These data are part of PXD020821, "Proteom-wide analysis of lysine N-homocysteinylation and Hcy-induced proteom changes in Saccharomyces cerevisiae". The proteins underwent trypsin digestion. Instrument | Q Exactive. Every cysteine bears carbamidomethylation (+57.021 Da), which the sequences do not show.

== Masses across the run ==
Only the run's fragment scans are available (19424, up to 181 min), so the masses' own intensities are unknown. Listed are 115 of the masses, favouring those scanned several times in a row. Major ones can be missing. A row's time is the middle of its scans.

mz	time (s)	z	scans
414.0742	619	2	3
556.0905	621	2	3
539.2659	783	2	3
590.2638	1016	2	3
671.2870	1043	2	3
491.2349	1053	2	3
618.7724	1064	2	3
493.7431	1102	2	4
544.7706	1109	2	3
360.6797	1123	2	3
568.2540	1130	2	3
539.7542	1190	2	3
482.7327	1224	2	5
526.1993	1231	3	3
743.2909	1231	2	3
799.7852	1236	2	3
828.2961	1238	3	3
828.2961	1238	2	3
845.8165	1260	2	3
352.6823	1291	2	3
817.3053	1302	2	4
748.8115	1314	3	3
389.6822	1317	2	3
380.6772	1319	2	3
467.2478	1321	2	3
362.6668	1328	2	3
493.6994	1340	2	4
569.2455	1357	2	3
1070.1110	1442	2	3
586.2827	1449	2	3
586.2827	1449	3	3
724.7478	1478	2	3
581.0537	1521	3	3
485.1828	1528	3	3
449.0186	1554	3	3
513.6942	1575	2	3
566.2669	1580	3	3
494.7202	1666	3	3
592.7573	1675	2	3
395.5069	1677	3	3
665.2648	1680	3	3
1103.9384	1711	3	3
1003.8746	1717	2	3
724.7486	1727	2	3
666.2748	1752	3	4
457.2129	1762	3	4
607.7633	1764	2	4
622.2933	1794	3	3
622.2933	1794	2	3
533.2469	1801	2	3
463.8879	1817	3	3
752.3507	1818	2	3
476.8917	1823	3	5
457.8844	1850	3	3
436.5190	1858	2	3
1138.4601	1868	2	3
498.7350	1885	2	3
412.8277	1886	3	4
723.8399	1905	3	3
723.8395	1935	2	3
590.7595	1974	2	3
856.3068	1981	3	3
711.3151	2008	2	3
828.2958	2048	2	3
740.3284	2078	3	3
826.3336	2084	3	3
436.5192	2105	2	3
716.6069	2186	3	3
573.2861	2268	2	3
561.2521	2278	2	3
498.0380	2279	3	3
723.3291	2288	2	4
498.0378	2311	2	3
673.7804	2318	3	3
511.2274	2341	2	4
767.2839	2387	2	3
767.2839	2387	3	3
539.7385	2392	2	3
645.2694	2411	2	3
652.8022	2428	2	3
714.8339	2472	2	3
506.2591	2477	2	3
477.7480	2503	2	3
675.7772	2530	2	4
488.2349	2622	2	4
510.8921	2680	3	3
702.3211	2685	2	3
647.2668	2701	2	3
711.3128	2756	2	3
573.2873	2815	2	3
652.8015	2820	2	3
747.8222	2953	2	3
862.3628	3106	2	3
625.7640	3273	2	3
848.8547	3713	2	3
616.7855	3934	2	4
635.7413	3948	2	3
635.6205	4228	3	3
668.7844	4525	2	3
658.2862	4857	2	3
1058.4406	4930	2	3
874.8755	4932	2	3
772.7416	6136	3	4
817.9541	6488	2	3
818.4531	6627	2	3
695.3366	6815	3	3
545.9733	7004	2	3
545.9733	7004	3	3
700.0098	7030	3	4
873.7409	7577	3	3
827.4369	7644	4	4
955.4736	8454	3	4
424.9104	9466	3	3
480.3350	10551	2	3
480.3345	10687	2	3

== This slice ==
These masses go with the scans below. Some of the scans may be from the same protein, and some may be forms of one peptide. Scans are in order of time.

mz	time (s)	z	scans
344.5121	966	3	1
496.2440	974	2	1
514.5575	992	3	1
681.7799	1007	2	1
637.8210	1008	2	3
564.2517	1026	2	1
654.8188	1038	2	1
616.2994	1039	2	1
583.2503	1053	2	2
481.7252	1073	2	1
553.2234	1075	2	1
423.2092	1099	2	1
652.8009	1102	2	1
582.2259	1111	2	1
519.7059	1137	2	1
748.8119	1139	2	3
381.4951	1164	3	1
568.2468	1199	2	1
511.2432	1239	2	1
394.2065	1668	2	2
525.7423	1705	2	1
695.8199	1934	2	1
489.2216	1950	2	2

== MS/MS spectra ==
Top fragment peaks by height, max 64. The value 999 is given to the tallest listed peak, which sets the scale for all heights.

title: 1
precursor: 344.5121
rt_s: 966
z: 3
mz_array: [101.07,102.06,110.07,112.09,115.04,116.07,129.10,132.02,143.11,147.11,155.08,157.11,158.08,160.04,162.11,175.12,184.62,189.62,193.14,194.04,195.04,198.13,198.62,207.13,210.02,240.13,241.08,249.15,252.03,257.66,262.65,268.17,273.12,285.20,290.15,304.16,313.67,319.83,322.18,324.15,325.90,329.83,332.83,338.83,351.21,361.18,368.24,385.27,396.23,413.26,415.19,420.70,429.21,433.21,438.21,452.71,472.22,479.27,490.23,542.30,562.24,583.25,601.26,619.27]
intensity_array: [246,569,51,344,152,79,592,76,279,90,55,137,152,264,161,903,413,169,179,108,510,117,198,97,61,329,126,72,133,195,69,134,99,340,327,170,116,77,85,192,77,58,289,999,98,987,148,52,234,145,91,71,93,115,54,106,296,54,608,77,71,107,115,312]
Plausible peptides:
#1 RKQEEADR: secure
Assigned peaks: parent-NH3(3+) (338.83), y(3) (361.18), y(1) (175.12), y(4) (490.23), Imm-E (102.06), Imm-R-NH3 (112.09), b(2) (285.20), y(2) (290.15), y(5) (619.27), y(4)-H2O (472.22), b(2)(2+) (143.11), b(3)-NH3 (396.23), b(3)-NH3(2+) (198.62), b(3) (413.26), y(1)-H2O (157.11), b(2)-NH3 (268.17), b(3)-H2O(2+) (198.13), y(5)-H2O (601.26), y(2)-NH3 (273.12), b(3)(2+) (207.13), b(7)(2+) (429.21), b(4) (542.30), b(7)-NH3(2+) (420.70), b(4)-H2O(2+) (262.65), y(7)(2+) (438.21), a(3) (385.27)

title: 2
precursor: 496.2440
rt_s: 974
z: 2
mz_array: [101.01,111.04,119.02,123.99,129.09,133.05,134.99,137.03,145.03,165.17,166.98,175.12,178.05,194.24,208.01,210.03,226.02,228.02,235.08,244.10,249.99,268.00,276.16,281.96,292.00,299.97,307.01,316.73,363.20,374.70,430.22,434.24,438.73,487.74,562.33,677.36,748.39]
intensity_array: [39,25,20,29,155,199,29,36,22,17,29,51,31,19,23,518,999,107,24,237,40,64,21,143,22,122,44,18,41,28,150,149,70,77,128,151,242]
Plausible peptides:
#1 DQADKASTR: secure
Assigned peaks: y(7) (748.39), b(2) (244.10), y(6) (677.36), y(8)-NH3(2+) (430.22), y(4) (434.24), y(5) (562.33), parent-NH3(2+) (487.74), y(8)(2+) (438.73), y(1) (175.12), y(3) (363.20), y(7)(2+) (374.70), y(2) (276.16)

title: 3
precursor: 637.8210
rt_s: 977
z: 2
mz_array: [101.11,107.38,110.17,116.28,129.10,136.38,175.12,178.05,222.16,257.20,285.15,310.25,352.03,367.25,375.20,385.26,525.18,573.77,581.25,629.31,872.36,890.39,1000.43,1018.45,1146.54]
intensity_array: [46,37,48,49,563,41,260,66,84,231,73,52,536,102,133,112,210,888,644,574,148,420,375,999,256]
Plausible peptides:
#1 KKQQEEEAER: secure
Assigned peaks: y(8) (1018.45), y(9)(2+) (573.77), parent-NH3(2+) (629.31), y(7) (890.39), y(8)-H2O (1000.43), y(1) (175.12), y(9) (1146.54), b(2) (257.20), y(7)-H2O (872.36), y(3) (375.20), b(3) (385.26), b(3)-H2O (367.25), a(1) (101.11)

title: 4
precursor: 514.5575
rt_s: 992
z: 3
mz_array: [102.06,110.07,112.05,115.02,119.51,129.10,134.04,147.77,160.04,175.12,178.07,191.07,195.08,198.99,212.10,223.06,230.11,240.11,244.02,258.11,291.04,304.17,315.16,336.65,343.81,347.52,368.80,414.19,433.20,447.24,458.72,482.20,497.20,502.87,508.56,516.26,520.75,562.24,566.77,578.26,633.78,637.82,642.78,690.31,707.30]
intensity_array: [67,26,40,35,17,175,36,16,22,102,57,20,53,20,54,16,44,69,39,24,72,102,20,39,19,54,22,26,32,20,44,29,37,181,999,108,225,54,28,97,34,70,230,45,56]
Plausible peptides:
#1 QEEDGRHQEEER: secure
Assigned peaks: parent-H2O(3+) (508.56), y(10)(2+) (642.78), y(8)(2+) (520.75), y(1) (175.12), y(9)(2+) (578.26), Imm-E (102.06), y(11)(2+) (707.30), y(4) (562.24), y(5) (690.31), a(2) (230.11), y(5)-H2O(2+) (336.65), y(10)-H2O(2+) (633.78), y(3) (433.20), b(8)-NH3(2+) (482.20), Imm-H (110.07), y(6)(2+) (414.19), b(2) (258.11)

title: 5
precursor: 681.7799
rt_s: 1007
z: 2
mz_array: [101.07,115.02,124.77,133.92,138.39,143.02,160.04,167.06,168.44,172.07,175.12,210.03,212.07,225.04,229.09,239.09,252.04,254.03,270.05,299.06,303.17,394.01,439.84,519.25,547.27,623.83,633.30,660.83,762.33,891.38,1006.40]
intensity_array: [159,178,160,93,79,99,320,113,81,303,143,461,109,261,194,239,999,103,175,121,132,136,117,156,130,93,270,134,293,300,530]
Plausible peptides:
#1 NGGQDEENSEQR: secure
Assigned peaks: y(8) (1006.40), b(2) (172.07), y(7) (891.38), y(6) (762.33), y(5) (633.30), b(3) (229.09), Imm-Q (101.07), y(4) (519.25), y(1) (175.12), y(2) (303.17), b(3)-NH3 (212.07)

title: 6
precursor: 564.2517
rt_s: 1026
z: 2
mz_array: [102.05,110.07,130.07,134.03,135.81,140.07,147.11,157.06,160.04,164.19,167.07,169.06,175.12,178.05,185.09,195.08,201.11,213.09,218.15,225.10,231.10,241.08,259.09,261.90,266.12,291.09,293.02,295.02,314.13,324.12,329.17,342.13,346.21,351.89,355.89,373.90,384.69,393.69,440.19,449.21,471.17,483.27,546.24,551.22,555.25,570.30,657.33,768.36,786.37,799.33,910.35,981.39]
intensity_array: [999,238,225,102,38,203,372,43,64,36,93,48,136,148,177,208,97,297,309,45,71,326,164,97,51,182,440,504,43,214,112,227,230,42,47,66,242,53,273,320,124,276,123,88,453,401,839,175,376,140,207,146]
Plausible peptides:
#1 (-17.03)-QTEESSHQAK: secure
Assigned peaks: Imm-E (102.05), y(6) (657.33), parent-H2O(2+) (555.25), y(5) (570.30), y(7) (786.37), y(1) (147.11), EE-H2O internal (241.08), y(8)-H2O(2+) (449.21), y(2) (218.15), b(2) (213.09), y(4) (483.27), y(7)-H2O(2+) (384.69), Imm-H (110.07), y(3) (346.21), b(3) (342.13), b(3)-H2O (324.12), b(2)-H2O (195.08), b(8) (910.35), a(2) (185.09), y(7)-H2O (768.36), EE internal (259.09), b(9) (981.39), b(4) (471.17), y(6)(2+) (329.17), TE internal (231.10), y(7)(2+) (393.69), HQ internal (266.12), SH internal (225.10), a(3) (314.13)

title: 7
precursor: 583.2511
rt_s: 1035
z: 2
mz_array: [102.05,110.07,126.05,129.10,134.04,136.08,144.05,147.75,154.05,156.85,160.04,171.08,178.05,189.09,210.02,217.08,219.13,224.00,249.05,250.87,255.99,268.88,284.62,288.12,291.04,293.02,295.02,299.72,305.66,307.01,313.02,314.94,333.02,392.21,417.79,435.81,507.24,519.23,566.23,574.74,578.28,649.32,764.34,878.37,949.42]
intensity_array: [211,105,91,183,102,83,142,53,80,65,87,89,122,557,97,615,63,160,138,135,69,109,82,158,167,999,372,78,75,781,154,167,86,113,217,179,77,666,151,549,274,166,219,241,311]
Plausible peptides:
#1 SEANDAADSSAK: secure
Assigned peaks: b(2) (217.08), a(2) (189.09), parent-NH3(2+) (574.74), y(10) (949.42), y(6) (578.28), y(9) (878.37), y(8) (764.34), y(1)-H2O (129.10), y(7) (649.32), b(3) (288.12), y(4) (392.21), y(5) (507.24)

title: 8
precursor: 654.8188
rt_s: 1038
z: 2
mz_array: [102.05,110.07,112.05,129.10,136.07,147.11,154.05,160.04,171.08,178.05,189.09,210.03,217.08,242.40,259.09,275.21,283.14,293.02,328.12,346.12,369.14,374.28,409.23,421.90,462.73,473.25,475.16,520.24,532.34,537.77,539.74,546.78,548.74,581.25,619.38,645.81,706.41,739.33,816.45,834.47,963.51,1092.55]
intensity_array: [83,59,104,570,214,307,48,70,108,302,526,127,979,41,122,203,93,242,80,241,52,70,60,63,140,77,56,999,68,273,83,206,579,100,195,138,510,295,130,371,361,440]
Plausible peptides:
#1 SEEEQSSASVKK: secure
Assigned peaks: b(2) (217.08), y(1)-H2O (129.10), a(2) (189.09), y(7) (706.41), y(10) (1092.55), y(8) (834.47), y(9) (963.51), y(1) (147.11), y(10)-H2O(2+) (537.77), b(3) (346.12), y(10)(2+) (546.78), y(2) (275.21), y(6) (619.38), parent-H2O(2+) (645.81), y(8)-H2O (816.45), EE internal (259.09), Imm-E (102.05), b(3)-H2O (328.12), y(9)-H2O(2+) (473.25), y(3) (374.28), y(5) (532.34), y(8)-NH3(2+) (409.23), b(4) (475.16)

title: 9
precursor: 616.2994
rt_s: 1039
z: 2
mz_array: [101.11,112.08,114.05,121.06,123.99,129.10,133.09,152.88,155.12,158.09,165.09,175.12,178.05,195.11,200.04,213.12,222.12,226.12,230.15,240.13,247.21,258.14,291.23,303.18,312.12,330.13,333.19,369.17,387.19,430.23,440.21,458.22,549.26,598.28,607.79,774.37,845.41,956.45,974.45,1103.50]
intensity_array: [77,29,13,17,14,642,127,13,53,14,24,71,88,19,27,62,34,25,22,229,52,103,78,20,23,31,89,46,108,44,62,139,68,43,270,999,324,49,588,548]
Plausible peptides:
#1 KEEAPQSEGTR: secure
Assigned peaks: y(7) (774.37), y(9) (974.45), y(10) (1103.50), y(8) (845.41), parent-NH3(2+) (607.79), b(2)-H2O (240.13), b(4) (458.22), b(3) (387.19), b(2) (258.14), y(3) (333.19), a(1) (101.11), y(1) (175.12), y(5) (549.26), b(4)-H2O (440.21), b(3)-H2O (369.17), a(4) (430.23), EEA internal (330.13), PQ internal (226.12), EEA-H2O internal (312.12), a(2) (230.15), y(1)-NH3 (158.09)

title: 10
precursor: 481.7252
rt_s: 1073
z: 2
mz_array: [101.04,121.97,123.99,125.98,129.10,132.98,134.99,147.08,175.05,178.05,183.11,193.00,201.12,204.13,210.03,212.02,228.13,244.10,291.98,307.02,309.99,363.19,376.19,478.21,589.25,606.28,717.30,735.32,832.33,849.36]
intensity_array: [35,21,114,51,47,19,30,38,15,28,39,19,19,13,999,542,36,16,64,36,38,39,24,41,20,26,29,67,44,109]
Plausible peptides:
#1 LNEQDTDK: secure
Assigned peaks: y(7) (849.36), y(6) (735.32), y(7)-NH3 (832.33), y(4) (478.21), y(3) (363.19), b(2) (228.13), y(6)-H2O (717.30), y(5) (606.28), y(5)-NH3 (589.25)

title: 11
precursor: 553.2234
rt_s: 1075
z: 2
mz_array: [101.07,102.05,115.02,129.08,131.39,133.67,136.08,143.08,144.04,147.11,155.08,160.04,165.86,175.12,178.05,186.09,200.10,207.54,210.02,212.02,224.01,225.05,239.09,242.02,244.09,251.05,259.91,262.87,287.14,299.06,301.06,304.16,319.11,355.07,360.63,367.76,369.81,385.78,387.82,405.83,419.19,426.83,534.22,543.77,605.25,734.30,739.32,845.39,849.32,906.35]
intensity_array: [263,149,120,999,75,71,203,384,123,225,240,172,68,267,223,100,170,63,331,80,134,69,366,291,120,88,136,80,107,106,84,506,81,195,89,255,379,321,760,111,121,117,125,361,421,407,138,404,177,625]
Plausible peptides:
#1 AGAGDEADDER: secure
Assigned peaks: y(8) (906.35), y(2) (304.16), y(5) (605.25), y(6) (734.30), y(1) (175.12), a(2) (101.07), y(7) (849.32), b(3) (200.10), y(4) (534.22), y(3) (419.19), AGD internal (244.09), y(2)-NH3 (287.14), GAG internal (186.09)

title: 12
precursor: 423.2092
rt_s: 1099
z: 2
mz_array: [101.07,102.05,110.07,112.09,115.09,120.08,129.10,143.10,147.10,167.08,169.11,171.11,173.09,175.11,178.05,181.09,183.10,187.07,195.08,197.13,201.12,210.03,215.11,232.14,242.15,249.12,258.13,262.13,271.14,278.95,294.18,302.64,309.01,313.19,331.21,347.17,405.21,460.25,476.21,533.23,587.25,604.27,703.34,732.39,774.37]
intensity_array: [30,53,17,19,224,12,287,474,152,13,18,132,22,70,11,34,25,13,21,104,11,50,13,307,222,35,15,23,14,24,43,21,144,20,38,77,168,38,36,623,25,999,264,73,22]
Plausible peptides:
#1 AAVAGEDGR: secure
Assigned peaks: y(6) (604.27), y(5) (533.23), y(2) (232.14), y(7) (703.34), a(2) (115.09), b(3) (242.15), AV internal (171.11), y(3) (347.17), Imm-E (102.05), y(4) (476.21), y(6)-NH3 (587.25), y(8) (774.37), y(6)(2+) (302.64), b(4) (313.19), Imm-R-NH3 (112.09), y(2)-NH3 (215.11), GE internal (187.07)

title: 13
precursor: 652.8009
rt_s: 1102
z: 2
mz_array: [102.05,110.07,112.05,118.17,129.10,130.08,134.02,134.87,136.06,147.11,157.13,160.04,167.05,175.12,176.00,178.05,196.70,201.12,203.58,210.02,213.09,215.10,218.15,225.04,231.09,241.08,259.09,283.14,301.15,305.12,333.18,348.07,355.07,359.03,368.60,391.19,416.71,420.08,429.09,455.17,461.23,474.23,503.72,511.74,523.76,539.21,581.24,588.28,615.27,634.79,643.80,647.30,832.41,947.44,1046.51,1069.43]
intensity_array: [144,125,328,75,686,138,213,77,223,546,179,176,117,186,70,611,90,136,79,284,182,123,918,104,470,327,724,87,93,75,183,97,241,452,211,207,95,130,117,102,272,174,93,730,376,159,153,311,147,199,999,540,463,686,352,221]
Plausible peptides:
#1 EEVDGKADGADAK: secure
Assigned peaks: parent-H2O(2+) (643.80), y(2) (218.15), b(2) (259.09), y(1)-H2O (129.10), y(10) (947.44), y(1) (147.11), y(7) (647.30), a(2) (231.09), y(9) (832.41), y(11)(2+) (523.76), y(11) (1046.51), b(2)-H2O (241.08), y(12)(2+) (588.28), y(5) (461.23), b(11)-H2O (1069.43), y(3) (333.18), y(10)(2+) (474.23), a(1) (102.05), y(2)-NH3 (201.12), VD internal (215.10), b(4)-H2O (455.17), y(9)(2+) (416.71), DGK internal (301.15)

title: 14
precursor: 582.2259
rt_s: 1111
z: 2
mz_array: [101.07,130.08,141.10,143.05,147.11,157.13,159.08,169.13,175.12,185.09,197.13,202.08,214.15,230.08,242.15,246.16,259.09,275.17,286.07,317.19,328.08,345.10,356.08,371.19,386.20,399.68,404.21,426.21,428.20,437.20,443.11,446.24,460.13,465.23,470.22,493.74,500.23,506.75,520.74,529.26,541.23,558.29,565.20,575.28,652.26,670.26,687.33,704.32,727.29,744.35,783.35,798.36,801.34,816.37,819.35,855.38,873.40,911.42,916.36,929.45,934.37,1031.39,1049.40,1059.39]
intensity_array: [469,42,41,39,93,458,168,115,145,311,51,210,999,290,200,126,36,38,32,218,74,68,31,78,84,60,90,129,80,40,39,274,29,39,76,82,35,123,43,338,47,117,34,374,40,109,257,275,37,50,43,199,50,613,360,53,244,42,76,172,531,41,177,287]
Plausible peptides:
#1 NDDDEEEAAR: secure
Assigned peaks: y(8) (934.37), y(5) (575.28), y(7) (819.35), b(2) (230.08), y(6) (704.32), y(4) (446.24), y(3) (317.19), a(2) (202.08), y(9) (1049.40), y(1) (175.12), y(2) (246.16), y(8)-H2O (916.36), b(3)-NH3 (328.08), b(3) (345.10), y(7)-H2O (801.34), y(9)-H2O (1031.39), b(4) (460.13)

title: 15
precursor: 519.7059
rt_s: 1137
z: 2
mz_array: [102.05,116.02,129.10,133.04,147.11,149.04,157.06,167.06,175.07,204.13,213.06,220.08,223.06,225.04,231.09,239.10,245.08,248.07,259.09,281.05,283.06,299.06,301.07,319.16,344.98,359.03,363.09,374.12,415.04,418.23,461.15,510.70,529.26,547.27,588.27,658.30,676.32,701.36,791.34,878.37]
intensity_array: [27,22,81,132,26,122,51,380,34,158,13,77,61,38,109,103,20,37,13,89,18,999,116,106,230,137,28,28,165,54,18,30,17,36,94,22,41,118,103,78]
Plausible peptides:
#1 CSDEEVDGK: secure
Assigned peaks: y(2) (204.13), a(1) (133.04), y(3) (319.16), y(7) (791.34), y(8) (878.37), a(2) (220.08), y(4) (418.23), y(6) (676.32), b(2) (248.07), y(5) (547.27), parent-H2O(2+) (510.70), DEE internal (374.12), y(1) (147.11), y(6)-H2O (658.30), SDEE internal (461.15), y(5)-H2O (529.26)

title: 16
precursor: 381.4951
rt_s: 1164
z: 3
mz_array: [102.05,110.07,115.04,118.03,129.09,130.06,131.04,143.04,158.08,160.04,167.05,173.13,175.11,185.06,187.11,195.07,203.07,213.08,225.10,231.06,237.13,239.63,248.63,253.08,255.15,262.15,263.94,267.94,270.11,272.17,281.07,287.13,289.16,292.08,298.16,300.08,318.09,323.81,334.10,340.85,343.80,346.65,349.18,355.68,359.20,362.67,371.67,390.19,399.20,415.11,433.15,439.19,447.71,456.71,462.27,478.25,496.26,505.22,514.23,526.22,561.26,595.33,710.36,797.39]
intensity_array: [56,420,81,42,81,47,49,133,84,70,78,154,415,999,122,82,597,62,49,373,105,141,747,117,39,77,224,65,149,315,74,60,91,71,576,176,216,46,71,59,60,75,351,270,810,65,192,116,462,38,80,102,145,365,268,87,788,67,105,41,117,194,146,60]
Plausible peptides:
#1 DDDSDVHSPR: secure
Assigned peaks: y(3) (359.20), y(4) (496.26), y(4)(2+) (248.63), a(2) (203.07), y(7)(2+) (399.20), Imm-H (110.07), b(2) (231.06), y(8)(2+) (456.71), y(2) (272.17), y(6)(2+) (355.68), a(3) (318.09), y(5) (595.33), y(6) (710.36), y(8)-H2O(2+) (447.71), y(4)-H2O(2+) (239.63), y(7)-H2O(2+) (390.19), y(9)(2+) (514.23), VH internal (237.13), SDVH internal (439.19), y(5)-H2O(2+) (289.16), y(4)-H2O (478.25), y(9)-H2O(2+) (505.22), y(7) (797.39), HS internal (225.10), y(2)-NH3 (255.15), b(4)-H2O (415.11)

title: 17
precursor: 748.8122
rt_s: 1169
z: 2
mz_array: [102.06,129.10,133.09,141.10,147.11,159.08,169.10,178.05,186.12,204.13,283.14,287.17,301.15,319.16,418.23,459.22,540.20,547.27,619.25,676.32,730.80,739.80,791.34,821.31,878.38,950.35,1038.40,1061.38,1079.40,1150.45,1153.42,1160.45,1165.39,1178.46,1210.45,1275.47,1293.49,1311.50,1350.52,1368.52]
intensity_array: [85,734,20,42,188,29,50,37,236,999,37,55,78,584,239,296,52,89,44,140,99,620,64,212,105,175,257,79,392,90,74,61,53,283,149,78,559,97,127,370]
Against scan 15, the neutral mass is about 458.21 Da heavier. The peaks in common include scan 15's y(1), y(2), y(3), y(4), y(5), y(6), y(7) and y(8).
Plausible peptides:
#1 KGTGDCSDEEVDGK: secure
Assigned peaks: y(2) (204.13), y(1)-H2O (129.10), parent-H2O(2+) (739.80), y(3) (319.16), b(12) (1293.49), b(10) (1079.40), y(13) (1368.52), b(5) (459.22), b(11) (1178.46), y(9) (1038.40), y(4) (418.23), b(2) (186.12), b(8) (821.31), y(1) (147.11), b(9) (950.35), y(11) (1210.45), y(6) (676.32), b(13) (1350.52), y(8) (878.38), y(12) (1311.50), y(5) (547.27), Imm-E (102.06), b(10)-H2O (1061.38), b(12)-H2O (1275.47), y(3)-H2O (301.15), y(10) (1153.42), y(7) (791.34), b(11)-H2O (1160.45), b(3) (287.17), b(10)(2+) (540.20), b(2)-NH3 (169.10), b(6) (619.25), GT internal (159.08)

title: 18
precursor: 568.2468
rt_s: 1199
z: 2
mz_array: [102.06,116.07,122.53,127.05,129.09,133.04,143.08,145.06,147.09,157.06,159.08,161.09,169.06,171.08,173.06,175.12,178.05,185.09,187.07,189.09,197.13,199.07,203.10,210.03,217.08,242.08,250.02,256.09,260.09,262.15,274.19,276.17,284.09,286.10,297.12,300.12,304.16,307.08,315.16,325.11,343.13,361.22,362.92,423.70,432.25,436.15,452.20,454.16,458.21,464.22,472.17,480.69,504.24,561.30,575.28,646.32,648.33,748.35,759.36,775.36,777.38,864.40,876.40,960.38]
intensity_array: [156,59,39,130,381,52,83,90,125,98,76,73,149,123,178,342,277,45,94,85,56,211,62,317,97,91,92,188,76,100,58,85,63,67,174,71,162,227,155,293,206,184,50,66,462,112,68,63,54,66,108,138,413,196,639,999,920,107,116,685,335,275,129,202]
Plausible peptides:
#1 GDSTEAAAEER: secure
Assigned peaks: y(6) (646.32), y(7) (775.36), y(5) (575.28), y(4) (504.24), y(1) (175.12), b(4)-H2O (343.13), b(2) (173.06), y(2) (304.16), Imm-E (102.06), y(8) (876.40), b(5)-H2O (472.17), b(3)-H2O (242.08), a(2) (145.06), b(3) (260.09)

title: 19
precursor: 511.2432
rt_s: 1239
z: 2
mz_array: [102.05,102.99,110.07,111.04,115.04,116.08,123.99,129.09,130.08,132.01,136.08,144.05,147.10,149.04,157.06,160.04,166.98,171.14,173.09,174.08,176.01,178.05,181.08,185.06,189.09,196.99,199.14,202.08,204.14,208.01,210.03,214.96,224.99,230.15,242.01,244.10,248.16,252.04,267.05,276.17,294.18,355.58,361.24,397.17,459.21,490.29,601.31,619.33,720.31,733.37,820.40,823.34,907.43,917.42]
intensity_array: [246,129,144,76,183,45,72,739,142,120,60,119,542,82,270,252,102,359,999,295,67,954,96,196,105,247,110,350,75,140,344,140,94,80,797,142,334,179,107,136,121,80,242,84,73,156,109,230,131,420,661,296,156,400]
Plausible peptides:
#1 NSSNEELTK: secure
Assigned peaks: y(7) (820.40), y(6) (733.37), b(2) (202.08), y(2) (248.16), a(2) (174.08), Imm-E (102.05), y(3) (361.24), y(5) (619.33), b(2)-NH3 (185.06), y(4) (490.29), y(8) (907.43), y(1)-NH3 (130.08), y(5)-H2O (601.31), y(2)-H2O (230.15)

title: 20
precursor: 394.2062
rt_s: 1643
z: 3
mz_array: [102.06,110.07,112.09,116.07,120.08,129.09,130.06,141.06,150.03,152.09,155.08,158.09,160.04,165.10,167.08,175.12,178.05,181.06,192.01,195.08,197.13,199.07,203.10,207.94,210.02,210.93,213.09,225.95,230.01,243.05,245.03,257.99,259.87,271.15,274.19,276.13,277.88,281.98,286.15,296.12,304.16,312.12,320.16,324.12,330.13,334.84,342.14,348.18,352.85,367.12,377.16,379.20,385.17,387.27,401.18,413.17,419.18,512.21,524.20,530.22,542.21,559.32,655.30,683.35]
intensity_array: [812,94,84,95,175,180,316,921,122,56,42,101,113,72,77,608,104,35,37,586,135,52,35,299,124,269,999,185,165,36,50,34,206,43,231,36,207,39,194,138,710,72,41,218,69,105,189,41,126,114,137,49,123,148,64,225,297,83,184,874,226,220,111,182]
Plausible peptides: unidentified

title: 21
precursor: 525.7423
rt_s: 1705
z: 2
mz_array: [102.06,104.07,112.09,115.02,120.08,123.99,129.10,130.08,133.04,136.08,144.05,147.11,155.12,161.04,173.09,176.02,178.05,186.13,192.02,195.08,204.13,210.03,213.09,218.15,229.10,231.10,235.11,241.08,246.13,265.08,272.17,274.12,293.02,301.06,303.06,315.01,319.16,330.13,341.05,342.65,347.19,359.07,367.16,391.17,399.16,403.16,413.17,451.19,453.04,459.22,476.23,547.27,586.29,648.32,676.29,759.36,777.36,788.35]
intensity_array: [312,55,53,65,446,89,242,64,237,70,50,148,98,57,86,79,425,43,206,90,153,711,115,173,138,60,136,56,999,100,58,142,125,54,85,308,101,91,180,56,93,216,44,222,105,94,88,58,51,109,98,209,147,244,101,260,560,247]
Plausible peptides:
#1 CLETAEEAK: secure
Assigned peaks: a(2) (246.13), y(7) (777.36), Imm-E (102.06), y(7)-H2O (759.36), y(6) (648.32), y(1)-H2O (129.10), a(1) (133.04), y(5) (547.27), y(2) (218.15), y(1) (147.11), b(2) (274.12), y(4) (476.23), b(3) (403.16), AEE internal (330.13)

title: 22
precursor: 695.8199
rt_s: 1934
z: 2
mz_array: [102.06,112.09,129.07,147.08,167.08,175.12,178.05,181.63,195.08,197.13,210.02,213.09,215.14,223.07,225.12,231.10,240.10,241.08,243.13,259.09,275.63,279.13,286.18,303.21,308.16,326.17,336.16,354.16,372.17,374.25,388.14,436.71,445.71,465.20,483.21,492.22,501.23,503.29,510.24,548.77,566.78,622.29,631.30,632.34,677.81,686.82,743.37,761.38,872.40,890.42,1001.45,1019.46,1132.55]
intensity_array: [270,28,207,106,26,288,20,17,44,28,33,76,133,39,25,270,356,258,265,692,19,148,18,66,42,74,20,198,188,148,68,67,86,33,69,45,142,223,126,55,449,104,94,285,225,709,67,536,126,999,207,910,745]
Plausible peptides:
#1 EQ(+0.98)LEEEEEAKR: secure
Assigned peaks: y(7) (890.42), y(8) (1019.46), y(9) (1132.55), parent-H2O(2+) (686.82), b(2) (259.09), y(6) (761.38), y(9)(2+) (566.78), y(1) (175.12), y(5) (632.34), a(1) (102.06), a(2) (231.10), Q(+0.98)L internal (243.13), b(2)-H2O (241.08), y(4) (503.29), y(8)-H2O (1001.45), b(3)-H2O (354.16), b(3) (372.17), y(3) (374.25), Q(+0.98)L-CO internal (215.14), y(7)-H2O (872.40), y(8)(2+) (510.24), y(10)-H2O(2+) (622.29), y(10)(2+) (631.30), y(7)(2+) (445.71), b(4)-H2O (483.21), EEE internal (388.14), y(7)-H2O(2+) (436.71), y(6)-H2O (743.37), y(2) (303.21), y(5)-NH3(2+) (308.16), Imm-R-NH3 (112.09)

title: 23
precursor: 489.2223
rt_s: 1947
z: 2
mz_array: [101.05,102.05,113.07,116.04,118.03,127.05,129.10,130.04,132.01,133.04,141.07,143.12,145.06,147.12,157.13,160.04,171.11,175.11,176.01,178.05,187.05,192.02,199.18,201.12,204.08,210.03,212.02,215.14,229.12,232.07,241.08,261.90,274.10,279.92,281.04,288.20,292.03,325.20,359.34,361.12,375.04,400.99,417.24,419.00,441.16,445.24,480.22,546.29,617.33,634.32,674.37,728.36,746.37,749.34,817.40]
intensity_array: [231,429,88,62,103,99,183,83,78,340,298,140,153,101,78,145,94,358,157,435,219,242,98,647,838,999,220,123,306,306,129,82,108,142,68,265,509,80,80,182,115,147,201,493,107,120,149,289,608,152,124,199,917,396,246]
Plausible peptides:
#1 CAEAEELR: secure
Assigned peaks: y(6) (746.37), a(2) (204.08), y(5) (617.33), Imm-E (102.05), a(1) (133.04), b(2) (232.07), y(4) (546.29), y(2) (288.20), y(7) (817.40), y(3) (417.24), y(6)-H2O (728.36), b(3) (361.12), parent-H2O(2+) (480.22)

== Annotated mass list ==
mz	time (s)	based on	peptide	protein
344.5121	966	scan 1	RKQEEADR	Cald1
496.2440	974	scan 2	DQADKASTR	Myh9
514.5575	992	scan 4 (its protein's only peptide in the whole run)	QEEDGRHQEEER	Afdn (rests on one peptide)
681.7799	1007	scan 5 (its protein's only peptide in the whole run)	NGGQDEENSEQR	Nedd4l (rests on one peptide)
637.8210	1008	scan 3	KKQQEEEAER	MYO6
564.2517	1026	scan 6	(-17.03)-QTEESSHQAK	Lsp1
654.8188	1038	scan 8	SEEEQSSASVKK	Hnrnpc
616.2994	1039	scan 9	KEEAPQSEGTR	Itprid2
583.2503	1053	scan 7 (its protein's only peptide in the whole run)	SEANDAADSSAK	Casc3 (rests on one peptide)
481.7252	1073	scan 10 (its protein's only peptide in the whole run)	LNEQDTDK	Plekha6 (rests on one peptide)
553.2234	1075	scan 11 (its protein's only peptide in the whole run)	AGAGDEADDER	Arhgap23 (rests on one peptide)
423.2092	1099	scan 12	AAVAGEDGR	Hnrnpc
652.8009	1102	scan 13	EEVDGKADGADAK	Myh9
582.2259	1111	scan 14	NDDDEEEAAR	Cald1
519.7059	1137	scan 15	CSDEEVDGK	Myh9
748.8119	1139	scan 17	KGTGDCSDEEVDGK	Myh9
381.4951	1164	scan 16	DDDSDVHSPR	Sorbs1
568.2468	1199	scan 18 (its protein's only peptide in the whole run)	GDSTEAAAEER	Fam83h (rests on one peptide)
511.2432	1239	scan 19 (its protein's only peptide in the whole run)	NSSNEELTK	Fcho2 (rests on one peptide)
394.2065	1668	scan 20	no label	-
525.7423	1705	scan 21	CLETAEEAK	Myh9
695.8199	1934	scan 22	EQ(+0.98)LEEEEEAKR	Myh9
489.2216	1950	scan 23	CAEAEELR	Myh9

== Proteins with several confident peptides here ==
- Scans 1 and 14: 2 peptides of Caldesmon 1 (Cald1, E9QA15, Mus musculus). These scans cover residues 30-39 and 562-569 of its 768 residues.
- Scans 2, 13, 15, 17, 21, 22 and 23: 7 peptides of Myosin-9 (Myh9, Q8VDD5, Mus musculus). These scans cover residues 896-903, 1343-1353, 1379-1387, 1863-1871 and 1937-1957 of its 1960 residues.
- Scans 8 and 12: 2 peptides of Heterogeneous nuclear ribonucleoproteins C1/C2 (Hnrnpc, Q9Z204, Mus musculus). These scans cover residues 65-73 and 241-252 of its 313 residues.